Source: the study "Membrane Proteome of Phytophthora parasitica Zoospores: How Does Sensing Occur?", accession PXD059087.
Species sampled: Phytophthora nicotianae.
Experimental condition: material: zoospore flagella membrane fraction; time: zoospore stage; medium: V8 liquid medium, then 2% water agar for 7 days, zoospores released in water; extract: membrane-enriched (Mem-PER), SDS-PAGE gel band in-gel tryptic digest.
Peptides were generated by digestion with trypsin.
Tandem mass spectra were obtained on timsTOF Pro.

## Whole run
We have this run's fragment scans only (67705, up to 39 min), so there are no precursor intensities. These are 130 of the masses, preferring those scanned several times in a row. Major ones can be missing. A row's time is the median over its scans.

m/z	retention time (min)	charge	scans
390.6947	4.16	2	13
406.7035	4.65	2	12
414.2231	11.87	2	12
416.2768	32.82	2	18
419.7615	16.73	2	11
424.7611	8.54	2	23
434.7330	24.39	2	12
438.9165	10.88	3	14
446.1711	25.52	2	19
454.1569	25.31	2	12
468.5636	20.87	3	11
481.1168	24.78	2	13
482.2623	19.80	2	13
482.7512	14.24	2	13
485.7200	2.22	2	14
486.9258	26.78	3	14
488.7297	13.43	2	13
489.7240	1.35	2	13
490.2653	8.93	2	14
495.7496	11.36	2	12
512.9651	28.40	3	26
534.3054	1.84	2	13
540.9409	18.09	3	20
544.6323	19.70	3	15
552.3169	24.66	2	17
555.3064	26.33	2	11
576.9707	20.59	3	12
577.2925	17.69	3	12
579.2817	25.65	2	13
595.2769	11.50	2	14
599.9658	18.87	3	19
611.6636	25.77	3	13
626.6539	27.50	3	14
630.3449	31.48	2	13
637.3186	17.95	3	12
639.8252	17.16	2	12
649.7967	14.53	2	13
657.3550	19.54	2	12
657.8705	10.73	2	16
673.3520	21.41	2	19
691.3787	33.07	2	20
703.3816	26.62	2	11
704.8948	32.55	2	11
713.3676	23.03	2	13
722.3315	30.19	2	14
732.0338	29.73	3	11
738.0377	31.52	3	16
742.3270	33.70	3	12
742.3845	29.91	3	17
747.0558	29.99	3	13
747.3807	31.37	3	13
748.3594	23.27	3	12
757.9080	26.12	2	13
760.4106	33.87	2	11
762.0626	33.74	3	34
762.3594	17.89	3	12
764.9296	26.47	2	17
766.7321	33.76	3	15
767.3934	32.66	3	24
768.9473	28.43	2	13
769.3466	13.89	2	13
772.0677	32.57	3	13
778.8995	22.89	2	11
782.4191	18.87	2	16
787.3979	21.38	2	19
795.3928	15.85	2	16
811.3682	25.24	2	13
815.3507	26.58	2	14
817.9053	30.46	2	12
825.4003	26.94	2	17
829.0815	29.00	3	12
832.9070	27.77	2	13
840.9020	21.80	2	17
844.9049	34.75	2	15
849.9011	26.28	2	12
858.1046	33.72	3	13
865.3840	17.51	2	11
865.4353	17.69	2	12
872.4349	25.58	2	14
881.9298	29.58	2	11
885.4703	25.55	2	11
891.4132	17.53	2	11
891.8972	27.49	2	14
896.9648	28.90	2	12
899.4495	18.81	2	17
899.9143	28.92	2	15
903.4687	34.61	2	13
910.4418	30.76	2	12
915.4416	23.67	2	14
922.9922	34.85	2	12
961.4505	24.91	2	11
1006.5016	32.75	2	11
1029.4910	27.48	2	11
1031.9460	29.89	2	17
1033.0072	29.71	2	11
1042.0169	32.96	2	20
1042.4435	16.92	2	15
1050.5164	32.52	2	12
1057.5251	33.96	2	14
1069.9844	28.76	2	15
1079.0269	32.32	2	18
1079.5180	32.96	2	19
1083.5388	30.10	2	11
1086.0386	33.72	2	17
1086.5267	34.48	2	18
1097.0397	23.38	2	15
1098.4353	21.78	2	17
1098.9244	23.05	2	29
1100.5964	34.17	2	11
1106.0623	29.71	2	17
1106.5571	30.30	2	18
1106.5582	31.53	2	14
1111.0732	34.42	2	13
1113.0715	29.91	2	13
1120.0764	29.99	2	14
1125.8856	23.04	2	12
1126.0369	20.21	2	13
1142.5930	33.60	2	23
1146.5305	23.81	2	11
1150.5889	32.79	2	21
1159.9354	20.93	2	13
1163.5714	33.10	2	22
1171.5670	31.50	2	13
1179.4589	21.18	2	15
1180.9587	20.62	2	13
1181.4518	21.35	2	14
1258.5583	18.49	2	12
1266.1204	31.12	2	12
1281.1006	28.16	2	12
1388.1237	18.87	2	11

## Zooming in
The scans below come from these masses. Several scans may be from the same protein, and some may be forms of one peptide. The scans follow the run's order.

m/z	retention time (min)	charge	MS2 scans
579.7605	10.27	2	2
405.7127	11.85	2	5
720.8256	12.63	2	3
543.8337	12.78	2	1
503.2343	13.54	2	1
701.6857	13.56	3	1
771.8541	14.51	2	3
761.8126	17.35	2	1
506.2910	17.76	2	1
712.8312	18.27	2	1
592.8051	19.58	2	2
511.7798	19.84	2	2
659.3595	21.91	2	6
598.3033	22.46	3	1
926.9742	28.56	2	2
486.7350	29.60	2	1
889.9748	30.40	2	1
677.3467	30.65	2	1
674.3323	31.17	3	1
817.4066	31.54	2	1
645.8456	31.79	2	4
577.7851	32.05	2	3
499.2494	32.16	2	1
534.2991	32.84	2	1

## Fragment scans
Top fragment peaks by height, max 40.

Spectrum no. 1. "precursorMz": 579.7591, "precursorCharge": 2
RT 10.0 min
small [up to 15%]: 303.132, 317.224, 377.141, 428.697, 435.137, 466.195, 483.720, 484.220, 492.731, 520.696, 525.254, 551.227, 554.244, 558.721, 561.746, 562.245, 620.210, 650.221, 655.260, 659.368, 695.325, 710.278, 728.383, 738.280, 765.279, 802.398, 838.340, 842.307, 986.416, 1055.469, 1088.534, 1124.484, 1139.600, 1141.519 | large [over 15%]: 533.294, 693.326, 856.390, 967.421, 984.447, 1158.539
Potential peptides: {"SSQYC[Carbamidomethyl]TDLGK": "confident"}
Protein: 2-oxoglutarate dehydrogenase, mitochondrial (L914_16211, W2MLJ0)
Fragment annotation: [(856.390, "y7"), (693.326, "y6"), (984.447, "y8"), (533.294, "y5"), (967.421, "y8-17"), (484.220, "y8-17^2"), (483.720, "y8-18^2"), (428.697, "y7^2"), (466.195, "b4"), (303.132, "b3"), (492.731, "y8^2"), (317.224, "y3"), (842.307, "b7")]

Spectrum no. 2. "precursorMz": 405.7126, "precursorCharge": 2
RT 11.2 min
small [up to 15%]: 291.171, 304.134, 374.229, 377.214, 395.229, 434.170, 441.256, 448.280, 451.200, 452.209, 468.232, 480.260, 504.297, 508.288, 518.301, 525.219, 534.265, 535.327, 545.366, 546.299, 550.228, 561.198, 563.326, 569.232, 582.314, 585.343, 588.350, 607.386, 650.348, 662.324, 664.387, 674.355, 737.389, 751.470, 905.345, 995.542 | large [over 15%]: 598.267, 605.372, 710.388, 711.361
Potential peptides: {"VIFC[Carbamidomethyl]SGK": "confident"}
Protein: 2-oxoglutarate dehydrogenase, mitochondrial (L914_16211, W2MLJ0)
Fragment annotation: [(598.267, "y5"), (711.361, "y6"), (451.200, "y4"), (291.171, "y3"), (434.170, "y4-17")]

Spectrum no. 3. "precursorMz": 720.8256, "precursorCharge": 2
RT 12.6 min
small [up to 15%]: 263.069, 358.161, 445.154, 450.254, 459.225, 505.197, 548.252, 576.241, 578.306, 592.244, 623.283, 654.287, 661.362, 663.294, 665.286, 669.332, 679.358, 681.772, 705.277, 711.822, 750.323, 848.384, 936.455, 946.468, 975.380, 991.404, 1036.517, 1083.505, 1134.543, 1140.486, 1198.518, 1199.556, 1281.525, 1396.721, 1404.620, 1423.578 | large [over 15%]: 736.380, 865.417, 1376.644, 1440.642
Potential peptides: {"LEDM[Oxidation]AEGTQFQR": "confident"}
Protein: 2-oxoglutarate dehydrogenase, mitochondrial (L914_16211, W2MLJ0)
Fragment annotation: [(1440.642, "parent"), (865.417, "y7"), (736.380, "y6"), (936.455, "y8"), (1198.518, "y10"), (705.277, "b6"), (578.306, "y4"), (576.241, "b5"), (711.822, "parent-18^2"), (991.404, "b9"), (505.197, "b4"), (679.358, "y5"), (358.161, "b3"), (848.384, "y7-17")]

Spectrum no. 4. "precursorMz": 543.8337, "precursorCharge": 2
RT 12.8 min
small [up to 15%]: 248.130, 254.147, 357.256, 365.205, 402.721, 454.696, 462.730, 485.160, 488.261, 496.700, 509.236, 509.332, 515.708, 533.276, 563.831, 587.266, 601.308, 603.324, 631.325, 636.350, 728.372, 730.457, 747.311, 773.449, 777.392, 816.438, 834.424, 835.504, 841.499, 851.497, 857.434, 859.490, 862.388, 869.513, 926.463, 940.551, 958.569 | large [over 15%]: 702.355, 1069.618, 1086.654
Potential peptides: {"KVELQGLTAK": "fairly confident"}
Protein: Cytochrome c1 (AM588_10007784, W2LCZ1)
Fragment annotation: [(1086.654, "parent"), (859.490, "y8"), (958.569, "y9"), (869.513, "b8"), (730.457, "y7"), (940.551, "b9"), (851.497, "b8-18")]

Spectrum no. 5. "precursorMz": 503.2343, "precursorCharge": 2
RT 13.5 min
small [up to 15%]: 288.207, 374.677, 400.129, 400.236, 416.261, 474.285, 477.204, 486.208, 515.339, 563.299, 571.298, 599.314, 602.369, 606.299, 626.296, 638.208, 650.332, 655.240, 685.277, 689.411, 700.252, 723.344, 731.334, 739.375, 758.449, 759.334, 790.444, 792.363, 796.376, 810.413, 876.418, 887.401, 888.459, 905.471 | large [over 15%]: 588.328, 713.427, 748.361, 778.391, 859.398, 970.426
Potential peptides: {"EQC[Carbamidomethyl]NWIR": "confident"}
Protein: 2-oxoglutarate dehydrogenase, mitochondrial (L914_16211, W2MLJ0)
Fragment annotation: [(748.361, "y5"), (588.328, "y4"), (859.398, "y6-17"), (731.334, "y5-17"), (474.285, "y3"), (571.298, "y4-17"), (288.207, "y2"), (700.252, "b5-18"), (876.418, "y6"), (400.129, "b3-18")]

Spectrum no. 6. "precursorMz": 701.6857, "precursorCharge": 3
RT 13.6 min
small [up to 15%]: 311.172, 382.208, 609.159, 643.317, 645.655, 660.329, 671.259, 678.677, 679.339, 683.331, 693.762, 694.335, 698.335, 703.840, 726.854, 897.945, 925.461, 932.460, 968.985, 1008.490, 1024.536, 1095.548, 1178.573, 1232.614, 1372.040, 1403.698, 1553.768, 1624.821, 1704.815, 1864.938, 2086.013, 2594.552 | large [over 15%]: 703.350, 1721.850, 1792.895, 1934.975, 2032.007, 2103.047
Potential peptides: {"APAAAPATGYHAVHQIEQDR": "confident"}
Protein: 2-oxoglutarate dehydrogenase, mitochondrial (L914_16211, W2MLJ0)
Fragment annotation: [(2103.047, "parent"), (1721.850, "y15"), (2032.007, "y19"), (1934.975, "y18"), (1792.895, "y16"), (932.460, "y17^2"), (382.208, "b5"), (925.461, "y7"), (311.172, "b4"), (1553.768, "y13"), (1232.614, "y10"), (1178.573, "b13"), (726.854, "y12^2"), (660.329, "y5"), (1024.536, "y8"), (698.335, "y11^2"), (1095.548, "y9"), (645.655, "y18^3"), (643.317, "y5-17"), (1008.490, "b11"), (1704.815, "y15-17")]

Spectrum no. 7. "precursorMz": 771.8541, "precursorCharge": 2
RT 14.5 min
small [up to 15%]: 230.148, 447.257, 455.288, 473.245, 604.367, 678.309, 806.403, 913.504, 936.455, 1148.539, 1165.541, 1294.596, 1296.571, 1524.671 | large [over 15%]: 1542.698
Potential peptides: {"TFEETEKWEDTK": "fairly confident"}
Protein: 2-oxoglutarate dehydrogenase, mitochondrial (L914_16211, W2MLJ0)
Fragment annotation: [(1542.698, "parent"), (1165.541, "y9"), (806.403, "y6"), (678.309, "y5"), (1294.596, "y10"), (230.148, "y2-18")]

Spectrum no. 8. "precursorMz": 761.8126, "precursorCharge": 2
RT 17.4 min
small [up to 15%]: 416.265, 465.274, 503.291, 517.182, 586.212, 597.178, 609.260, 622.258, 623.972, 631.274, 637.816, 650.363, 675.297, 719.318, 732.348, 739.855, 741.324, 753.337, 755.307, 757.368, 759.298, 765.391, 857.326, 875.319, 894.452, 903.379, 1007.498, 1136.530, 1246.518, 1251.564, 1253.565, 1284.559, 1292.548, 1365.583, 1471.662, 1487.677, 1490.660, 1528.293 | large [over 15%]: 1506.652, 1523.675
Potential peptides: not identified

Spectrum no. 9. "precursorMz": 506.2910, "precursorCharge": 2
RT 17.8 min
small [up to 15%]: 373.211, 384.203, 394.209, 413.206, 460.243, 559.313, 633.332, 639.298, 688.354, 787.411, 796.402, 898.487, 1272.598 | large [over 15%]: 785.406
Potential peptides: {"LIPEVSPEK": "confident"}
Protein: 2-oxoglutarate dehydrogenase, mitochondrial (L914_16211, W2MLJ0)
Fragment annotation: [(785.406, "y7"), (688.354, "y6"), (559.313, "y5"), (373.211, "y3"), (639.298, "int PEVSPE"), (460.243, "y4"), (898.487, "y8"), (384.203, "y7-18^2"), (413.206, "int PEVS")]

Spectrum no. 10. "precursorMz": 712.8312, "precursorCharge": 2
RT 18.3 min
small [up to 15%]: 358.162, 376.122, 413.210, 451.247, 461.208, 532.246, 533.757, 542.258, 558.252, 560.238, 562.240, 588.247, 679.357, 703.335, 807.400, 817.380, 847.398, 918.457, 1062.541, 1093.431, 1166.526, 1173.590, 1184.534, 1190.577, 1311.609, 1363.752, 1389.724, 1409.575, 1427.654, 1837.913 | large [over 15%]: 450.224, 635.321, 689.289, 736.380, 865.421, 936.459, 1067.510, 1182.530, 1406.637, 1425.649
Compared with scan 3, this peptide measures about 15.99 Da lighter. Shared peaks include scan 3's b3, y5, y6, y7 and y8. Moved by the same mass: that scan's b6 to 689.289, y10 to 1182.530.
Potential peptides: {"LEDMAEGTQFQR": "confident"}
Protein: 2-oxoglutarate dehydrogenase, mitochondrial (L914_16211, W2MLJ0)
Fragment annotation: [(736.380, "y6"), (936.459, "y8"), (865.421, "y7"), (1182.530, "y10"), (1067.510, "y9"), (689.289, "b6"), (358.162, "b3"), (560.238, "b5"), (532.246, "a5"), (918.457, "y8-18"), (679.357, "y5"), (376.122, "int EDM")]

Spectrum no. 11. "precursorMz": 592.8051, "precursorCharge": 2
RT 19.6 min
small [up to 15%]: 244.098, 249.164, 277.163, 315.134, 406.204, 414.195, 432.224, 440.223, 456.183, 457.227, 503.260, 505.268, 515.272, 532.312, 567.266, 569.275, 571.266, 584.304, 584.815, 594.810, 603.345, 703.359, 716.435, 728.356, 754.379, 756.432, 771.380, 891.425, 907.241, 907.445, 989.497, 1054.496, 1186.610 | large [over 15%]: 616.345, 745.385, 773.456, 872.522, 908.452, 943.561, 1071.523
Potential peptides: {"IYYELAQER": "confident"}
Protein: 2-oxoglutarate dehydrogenase, mitochondrial (L914_16211, W2MLJ0)
Fragment annotation: [(908.452, "y7"), (745.385, "y6"), (1071.523, "y8"), (616.345, "y5"), (503.260, "y4"), (249.164, "a2"), (432.224, "y3"), (569.275, "b4"), (891.425, "y7-17"), (1054.496, "y8-17"), (440.223, "b3"), (728.356, "y6-17")]

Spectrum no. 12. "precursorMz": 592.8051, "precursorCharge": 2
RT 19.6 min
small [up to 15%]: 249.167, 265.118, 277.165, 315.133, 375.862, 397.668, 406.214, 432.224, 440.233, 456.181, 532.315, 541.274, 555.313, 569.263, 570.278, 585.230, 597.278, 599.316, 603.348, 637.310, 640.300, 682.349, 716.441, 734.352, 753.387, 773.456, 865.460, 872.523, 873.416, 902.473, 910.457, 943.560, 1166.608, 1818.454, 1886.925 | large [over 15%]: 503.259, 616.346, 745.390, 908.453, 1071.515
Same precursor as scan 11 and at about the same time. Recurring here: scan 11's b4, y3, y4, y5, y6, y7 and y8.
Potential peptides: {"IYYELAQER": "confident"}
Protein: 2-oxoglutarate dehydrogenase, mitochondrial (L914_16211, W2MLJ0)
Fragment annotation: [(908.453, "y7"), (745.390, "y6"), (616.346, "y5"), (503.259, "y4"), (1071.515, "y8"), (569.263, "b4"), (599.316, "y5-17"), (682.349, "b5"), (432.224, "y3"), (753.387, "b6"), (456.181, "int YYE")]

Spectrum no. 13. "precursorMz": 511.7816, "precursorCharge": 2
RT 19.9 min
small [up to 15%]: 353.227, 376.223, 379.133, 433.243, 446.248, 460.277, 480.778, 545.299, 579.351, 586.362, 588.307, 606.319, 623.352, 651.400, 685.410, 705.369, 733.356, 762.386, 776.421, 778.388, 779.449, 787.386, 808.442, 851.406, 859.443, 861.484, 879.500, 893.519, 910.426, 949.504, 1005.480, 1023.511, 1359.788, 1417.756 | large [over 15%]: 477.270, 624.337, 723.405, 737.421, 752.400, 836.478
Potential peptides: {"EGLVFTGTAK": "confident"}
Protein: dihydroxy-acid dehydratase (AM587_10011748, A0A0W8C0M5)
Fragment annotation: [(624.337, "y6"), (723.405, "y7"), (836.478, "y8"), (477.270, "y5"), (606.319, "y6-18"), (376.223, "y4"), (893.519, "y9"), (787.386, "b8-18")]

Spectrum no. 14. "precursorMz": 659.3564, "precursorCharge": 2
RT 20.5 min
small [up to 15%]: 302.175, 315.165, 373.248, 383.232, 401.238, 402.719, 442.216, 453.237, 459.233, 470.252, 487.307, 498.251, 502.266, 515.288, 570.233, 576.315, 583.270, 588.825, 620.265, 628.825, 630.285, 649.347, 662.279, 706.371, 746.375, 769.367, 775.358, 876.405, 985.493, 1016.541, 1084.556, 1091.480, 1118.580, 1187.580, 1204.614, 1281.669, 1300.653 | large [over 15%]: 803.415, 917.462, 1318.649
Potential peptides: {"ISTVNPGFNVNR": "confident"}
Protein: 2-oxoglutarate dehydrogenase, mitochondrial (L914_16211, W2MLJ0)
Fragment annotation: [(803.415, "y7"), (917.462, "y8"), (515.288, "b5"), (302.175, "b3"), (1204.614, "y11"), (706.371, "y6"), (498.251, "b5-17"), (1187.580, "y11-17"), (502.266, "y4"), (1016.541, "y9"), (383.232, "b4-18"), (649.347, "y5"), (459.233, "y8^2"), (373.248, "a4"), (401.238, "b4")]

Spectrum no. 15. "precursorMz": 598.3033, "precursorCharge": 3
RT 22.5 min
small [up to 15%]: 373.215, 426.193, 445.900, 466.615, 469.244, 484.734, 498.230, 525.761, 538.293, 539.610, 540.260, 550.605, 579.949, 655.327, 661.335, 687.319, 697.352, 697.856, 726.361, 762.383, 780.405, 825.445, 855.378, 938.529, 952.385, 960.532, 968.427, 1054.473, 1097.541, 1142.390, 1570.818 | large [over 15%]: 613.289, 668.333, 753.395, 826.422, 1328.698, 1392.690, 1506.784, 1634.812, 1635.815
Potential peptides: {"GTELGMEHLVIGM[Oxidation]PHR": "confident"}
Protein: 2-oxoglutarate dehydrogenase, mitochondrial (L914_16211, W2MLJ0)
Fragment annotation: [(1392.690, "y12"), (1635.815, "y14 M+1"), (668.333, "y11^2"), (753.395, "y13^2"), (1634.812, "y14"), (613.289, "y5"), (1328.698, "y12-64"), (938.529, "y8"), (538.293, "y9^2"), (484.734, "b9^2"), (1570.818, "y14-64"), (825.445, "y7"), (726.361, "y6"), (855.378, "b8")]

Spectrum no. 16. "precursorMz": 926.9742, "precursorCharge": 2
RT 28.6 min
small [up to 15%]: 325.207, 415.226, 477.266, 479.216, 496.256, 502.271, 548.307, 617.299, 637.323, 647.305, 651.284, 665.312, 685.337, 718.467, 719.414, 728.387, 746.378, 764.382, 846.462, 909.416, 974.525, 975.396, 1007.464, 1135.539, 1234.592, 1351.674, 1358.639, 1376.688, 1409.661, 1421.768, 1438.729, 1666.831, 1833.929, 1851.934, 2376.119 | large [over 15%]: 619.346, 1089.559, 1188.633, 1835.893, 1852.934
Potential peptides: {"SVLDSYVDQQVAAGTATK": "confident"}
Protein: 2-oxoglutarate dehydrogenase, mitochondrial (L914_16211, W2MLJ0)
Fragment annotation: [(1852.934, "parent"), (1089.559, "y11"), (619.346, "y7"), (1188.633, "y12"), (846.462, "y9"), (548.307, "y6"), (1666.831, "y16"), (764.382, "b7"), (647.305, "b6-18"), (477.266, "y5"), (665.312, "b6"), (637.323, "a6"), (1007.464, "b9"), (1234.592, "b11"), (1438.729, "y14"), (1351.674, "y13"), (479.216, "int LDSY"), (1358.639, "b13-18"), (415.226, "b4"), (974.525, "y10"), (1135.539, "b10"), (1376.688, "b13"), (746.378, "b7-18")]

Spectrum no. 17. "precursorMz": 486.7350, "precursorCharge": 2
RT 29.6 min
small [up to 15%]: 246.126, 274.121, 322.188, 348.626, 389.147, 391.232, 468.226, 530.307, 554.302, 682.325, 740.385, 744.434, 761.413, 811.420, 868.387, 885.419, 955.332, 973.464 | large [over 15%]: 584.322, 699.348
Potential peptides: {"SWDVYFR": "confident"}
Protein: 2-oxoglutarate dehydrogenase, mitochondrial (L914_16211, W2MLJ0)
Fragment annotation: [(699.348, "y5"), (584.322, "y4"), (885.419, "y6"), (468.226, "y3-17"), (389.147, "b3"), (274.121, "b2"), (246.126, "a2"), (682.325, "y5-17"), (322.188, "y2")]

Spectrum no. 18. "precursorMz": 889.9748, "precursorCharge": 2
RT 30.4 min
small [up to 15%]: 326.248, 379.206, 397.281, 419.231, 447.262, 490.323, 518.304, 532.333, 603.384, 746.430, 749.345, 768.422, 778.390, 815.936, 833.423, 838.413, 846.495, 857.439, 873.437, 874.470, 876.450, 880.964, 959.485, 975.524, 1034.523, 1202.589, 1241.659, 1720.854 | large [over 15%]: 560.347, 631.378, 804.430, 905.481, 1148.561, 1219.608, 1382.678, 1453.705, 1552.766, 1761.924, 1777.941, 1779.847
Potential peptides: {"LIVAYANETPSQLMTK": "confident"}
Protein: Cytochrome c1 (AM588_10007784, W2LCZ1)
Fragment annotation: [(804.430, "y7"), (905.481, "y8"), (1148.561, "y10"), (1219.608, "y11"), (1552.766, "y14"), (1453.705, "y13"), (1382.678, "y12"), (631.378, "b6"), (560.347, "b5"), (397.281, "b4"), (874.470, "b8"), (1034.523, "y9"), (975.524, "b9"), (326.248, "b3"), (379.206, "y3"), (880.964, "parent-18^2"), (857.439, "b8-17"), (447.262, "int IVAY"), (833.423, "y15^2"), (1202.589, "y11-17")]

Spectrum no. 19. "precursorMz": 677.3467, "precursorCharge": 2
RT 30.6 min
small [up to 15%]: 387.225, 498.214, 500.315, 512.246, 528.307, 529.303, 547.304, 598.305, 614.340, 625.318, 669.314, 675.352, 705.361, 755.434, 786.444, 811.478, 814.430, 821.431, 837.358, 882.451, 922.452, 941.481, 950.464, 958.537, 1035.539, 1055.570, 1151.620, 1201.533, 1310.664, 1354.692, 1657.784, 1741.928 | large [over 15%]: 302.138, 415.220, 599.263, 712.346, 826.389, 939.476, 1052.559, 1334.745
Potential peptides: {"SDVIINLTC[Carbamidomethyl]YR": "confident"}
Protein: 2-oxoglutarate dehydrogenase, mitochondrial (L914_16211, W2MLJ0)
Fragment annotation: [(939.476, "y7"), (826.389, "y6"), (1052.559, "y8"), (599.263, "y4"), (712.346, "y5"), (415.220, "b4"), (302.138, "b3"), (498.214, "y3"), (1151.620, "y9"), (528.307, "b5"), (755.434, "b7"), (625.318, "b6-17"), (387.225, "a4"), (922.452, "y7-17"), (1035.539, "y8-17")]

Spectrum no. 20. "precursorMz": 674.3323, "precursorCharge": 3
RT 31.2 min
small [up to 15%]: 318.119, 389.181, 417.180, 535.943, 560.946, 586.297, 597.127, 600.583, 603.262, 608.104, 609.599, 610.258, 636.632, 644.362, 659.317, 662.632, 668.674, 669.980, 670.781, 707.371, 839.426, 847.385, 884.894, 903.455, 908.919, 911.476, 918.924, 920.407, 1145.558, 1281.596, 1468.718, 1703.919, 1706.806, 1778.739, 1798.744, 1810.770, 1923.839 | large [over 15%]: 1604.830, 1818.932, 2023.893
Potential peptides: {"AMDVPILHVNGDDPDSVVK": "fairly confident"}
Protein: 2-oxoglutarate dehydrogenase, mitochondrial (L914_16211, W2MLJ0)
Fragment annotation: [(1604.830, "y15"), (1818.932, "y17"), (1703.919, "y16"), (417.180, "b4"), (1281.596, "y12"), (668.674, "parent-17^3"), (644.362, "y6")]

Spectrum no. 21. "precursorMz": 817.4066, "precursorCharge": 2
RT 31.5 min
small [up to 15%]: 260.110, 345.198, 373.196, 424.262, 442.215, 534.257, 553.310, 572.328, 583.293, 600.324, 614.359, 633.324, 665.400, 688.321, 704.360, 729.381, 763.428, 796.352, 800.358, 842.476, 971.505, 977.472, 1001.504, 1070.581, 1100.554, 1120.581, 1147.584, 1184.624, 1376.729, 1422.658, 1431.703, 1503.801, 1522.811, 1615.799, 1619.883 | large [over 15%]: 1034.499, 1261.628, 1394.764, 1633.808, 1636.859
Potential peptides: {"MAGINLGC[Carbamidomethyl]LAVSGEGGK": "confident"}
Protein: Cytochrome c1 (AM588_10007784, W2LCZ1)
Fragment annotation: [(1633.808, "parent"), (1034.499, "y11"), (1261.628, "y13"), (1431.703, "y15"), (704.360, "y8"), (534.257, "y6"), (1147.584, "y12"), (977.472, "y10"), (633.324, "y7"), (600.324, "b6"), (345.198, "a4"), (1100.554, "b11"), (800.358, "b8-17"), (373.196, "b4"), (1001.504, "b10"), (572.328, "a6"), (583.293, "b6-17"), (260.110, "b3")]

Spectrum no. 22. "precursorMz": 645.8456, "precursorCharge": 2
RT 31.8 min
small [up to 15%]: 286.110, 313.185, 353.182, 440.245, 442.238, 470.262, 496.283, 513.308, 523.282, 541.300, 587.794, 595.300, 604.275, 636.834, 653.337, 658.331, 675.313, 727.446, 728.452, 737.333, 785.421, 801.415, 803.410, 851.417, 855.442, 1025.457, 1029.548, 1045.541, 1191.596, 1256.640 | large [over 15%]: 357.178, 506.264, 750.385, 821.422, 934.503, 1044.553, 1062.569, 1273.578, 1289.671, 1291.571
Potential peptides: {"VEQIAPFPFDK": "confident"}
Protein: 2-oxoglutarate dehydrogenase, mitochondrial (L914_16211, W2MLJ0)
Fragment annotation: [(750.385, "y6"), (821.422, "y7"), (934.503, "y8"), (1062.569, "y9"), (357.178, "b3"), (1044.553, "y9-18"), (506.264, "y4"), (541.300, "b5"), (470.262, "b4"), (1045.541, "y9-17"), (653.337, "y5"), (1191.596, "y10"), (523.282, "b5-18"), (587.794, "y10-17^2"), (513.308, "a5"), (803.410, "y7-18"), (785.421, "b7"), (636.834, "parent-18^2"), (604.275, "int PFPFD"), (1029.548, "b9")]

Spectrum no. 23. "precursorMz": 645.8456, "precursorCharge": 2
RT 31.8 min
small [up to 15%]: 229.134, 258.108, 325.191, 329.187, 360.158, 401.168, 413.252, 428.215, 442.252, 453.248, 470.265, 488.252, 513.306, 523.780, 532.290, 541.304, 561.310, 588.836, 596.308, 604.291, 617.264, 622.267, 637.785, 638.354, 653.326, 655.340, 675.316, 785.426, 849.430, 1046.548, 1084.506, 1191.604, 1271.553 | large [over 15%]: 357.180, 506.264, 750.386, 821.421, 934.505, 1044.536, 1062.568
The same precursor as scan 22 and at about the same time. The peaks in common include that scan's b7, y4, y5, y6, y7, y8, y9 and y10.
Potential peptides: {"VEQIAPFPFDK": "confident"}
Protein: 2-oxoglutarate dehydrogenase, mitochondrial (L914_16211, W2MLJ0)
Fragment annotation: [(750.386, "y6"), (821.421, "y7"), (1062.568, "y9"), (934.505, "y8"), (357.180, "b3"), (506.264, "y4"), (1044.536, "y9-18"), (470.265, "b4"), (541.304, "b5"), (785.426, "b7"), (1191.604, "y10"), (513.306, "a5"), (258.108, "int EQ"), (596.308, "y10^2"), (360.158, "int PFD"), (653.326, "y5"), (638.354, "b6"), (488.252, "y4-18"), (329.187, "a3")]

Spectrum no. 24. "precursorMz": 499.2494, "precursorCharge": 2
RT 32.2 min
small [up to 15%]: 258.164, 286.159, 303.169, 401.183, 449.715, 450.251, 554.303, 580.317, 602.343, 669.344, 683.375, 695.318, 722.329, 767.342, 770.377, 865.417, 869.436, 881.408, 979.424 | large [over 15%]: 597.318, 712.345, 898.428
Potential peptides: {"VWDFFQR": "confident"}
Protein: 2-oxoglutarate dehydrogenase, mitochondrial (L914_16211, W2MLJ0)
Fragment annotation: [(712.345, "y5"), (898.428, "y6"), (597.318, "y4"), (881.408, "y6-17"), (695.318, "b5"), (450.251, "y3"), (401.183, "b3"), (258.164, "a2"), (286.159, "b2"), (449.715, "y6^2")]

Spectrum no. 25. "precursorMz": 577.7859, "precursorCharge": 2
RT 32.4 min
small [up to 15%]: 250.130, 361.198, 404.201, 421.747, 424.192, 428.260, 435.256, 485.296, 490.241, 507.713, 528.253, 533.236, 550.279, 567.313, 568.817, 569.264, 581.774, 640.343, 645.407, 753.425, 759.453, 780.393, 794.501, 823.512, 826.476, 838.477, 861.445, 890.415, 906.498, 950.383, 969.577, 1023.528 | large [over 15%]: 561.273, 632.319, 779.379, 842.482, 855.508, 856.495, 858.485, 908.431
Potential peptides: {"VFEFAAEWR": "confident"}
Protein: 2-oxoglutarate dehydrogenase, mitochondrial (L914_16211, W2MLJ0)
Fragment annotation: [(779.379, "y6"), (908.431, "y7"), (632.319, "y5"), (561.273, "y4"), (890.415, "y7-18"), (361.198, "y2"), (490.241, "y3"), (569.264, "parent-17^2"), (528.253, "y8^2")]

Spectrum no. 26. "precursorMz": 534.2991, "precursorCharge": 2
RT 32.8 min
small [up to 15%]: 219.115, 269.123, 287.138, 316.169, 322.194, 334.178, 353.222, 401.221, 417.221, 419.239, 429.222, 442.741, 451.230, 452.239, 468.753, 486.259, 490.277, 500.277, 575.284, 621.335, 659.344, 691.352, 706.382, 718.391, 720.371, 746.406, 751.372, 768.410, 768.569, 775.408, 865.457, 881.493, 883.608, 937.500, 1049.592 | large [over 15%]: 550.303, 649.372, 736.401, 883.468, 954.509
Potential peptides: {"LAFSVVFER": "confident"}
Protein: 2-oxoglutarate dehydrogenase, mitochondrial (L914_16211, W2MLJ0)
Fragment annotation: [(736.401, "y6"), (883.468, "y7"), (550.303, "y4"), (649.372, "y5"), (954.509, "y8"), (451.230, "y3"), (718.391, "y6-18"), (401.221, "b4-18"), (865.457, "y7-18"), (500.277, "b5-18"), (316.169, "int FSV-18"), (468.753, "y8-18^2"), (334.178, "int FSV"), (219.115, "int AF"), (287.138, "y2-17")]

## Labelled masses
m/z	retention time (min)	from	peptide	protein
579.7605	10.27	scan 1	SSQYC[Carbamidomethyl]TDLGK	2-oxoglutarate dehydrogenase, mitochondrial (W2MLJ0)
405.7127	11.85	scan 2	VIFC[Carbamidomethyl]SGK	2-oxoglutarate dehydrogenase, mitochondrial (W2MLJ0)
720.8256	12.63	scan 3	LEDM[Oxidation]AEGTQFQR	2-oxoglutarate dehydrogenase, mitochondrial (W2MLJ0)
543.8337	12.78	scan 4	KVELQGLTAK	Cytochrome c1 (W2LCZ1)
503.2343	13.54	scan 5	EQC[Carbamidomethyl]NWIR	2-oxoglutarate dehydrogenase, mitochondrial (W2MLJ0)
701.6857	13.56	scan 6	APAAAPATGYHAVHQIEQDR	2-oxoglutarate dehydrogenase, mitochondrial (W2MLJ0)
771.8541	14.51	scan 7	TFEETEKWEDTK	2-oxoglutarate dehydrogenase, mitochondrial (W2MLJ0)
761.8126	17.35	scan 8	unknown	-
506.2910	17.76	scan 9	LIPEVSPEK	2-oxoglutarate dehydrogenase, mitochondrial (W2MLJ0)
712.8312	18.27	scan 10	LEDMAEGTQFQR	2-oxoglutarate dehydrogenase, mitochondrial (W2MLJ0)
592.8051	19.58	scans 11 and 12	IYYELAQER	2-oxoglutarate dehydrogenase, mitochondrial (W2MLJ0)
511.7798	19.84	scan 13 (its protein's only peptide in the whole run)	EGLVFTGTAK	dihydroxy-acid dehydratase (A0A0W8C0M5) (rests on one peptide)
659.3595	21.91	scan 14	ISTVNPGFNVNR	2-oxoglutarate dehydrogenase, mitochondrial (W2MLJ0)
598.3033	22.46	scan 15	GTELGMEHLVIGM[Oxidation]PHR	2-oxoglutarate dehydrogenase, mitochondrial (W2MLJ0)
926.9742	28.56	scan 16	SVLDSYVDQQVAAGTATK	2-oxoglutarate dehydrogenase, mitochondrial (W2MLJ0)
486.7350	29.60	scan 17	SWDVYFR	2-oxoglutarate dehydrogenase, mitochondrial (W2MLJ0)
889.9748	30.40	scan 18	LIVAYANETPSQLMTK	Cytochrome c1 (W2LCZ1)
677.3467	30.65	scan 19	SDVIINLTC[Carbamidomethyl]YR	2-oxoglutarate dehydrogenase, mitochondrial (W2MLJ0)
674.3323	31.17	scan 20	AMDVPILHVNGDDPDSVVK	2-oxoglutarate dehydrogenase, mitochondrial (W2MLJ0)
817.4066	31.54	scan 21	MAGINLGC[Carbamidomethyl]LAVSGEGGK	Cytochrome c1 (W2LCZ1)
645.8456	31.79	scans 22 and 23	VEQIAPFPFDK	2-oxoglutarate dehydrogenase, mitochondrial (W2MLJ0)
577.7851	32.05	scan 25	VFEFAAEWR	2-oxoglutarate dehydrogenase, mitochondrial (W2MLJ0)
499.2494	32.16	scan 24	VWDFFQR	2-oxoglutarate dehydrogenase, mitochondrial (W2MLJ0)
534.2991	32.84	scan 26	LAFSVVFER	2-oxoglutarate dehydrogenase, mitochondrial (W2MLJ0)

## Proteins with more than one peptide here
- Scans 1, 2, 3, 5, 6, 7, 9, 10, 11, 12, 14, 15, 16, 17, 19, 20, 22, 23, 24, 25 and 26: 18 peptides of 2-oxoglutarate dehydrogenase, mitochondrial (L914_16211, W2MLJ0). These scans cover residues 78-84, 227-233, 256-264, 295-310, 466-503, 508-518, 544-561, 571-589, 627-638, 895-915, 925-940, 953-963 and 1016-1035 of its 1043 residues.
- Scans 4, 18 and 21: 3 peptides of Cytochrome c1 (AM588_10007784, W2LCZ1). These scans cover residues 61-77, 90-99 and 113-128 of its 184 residues.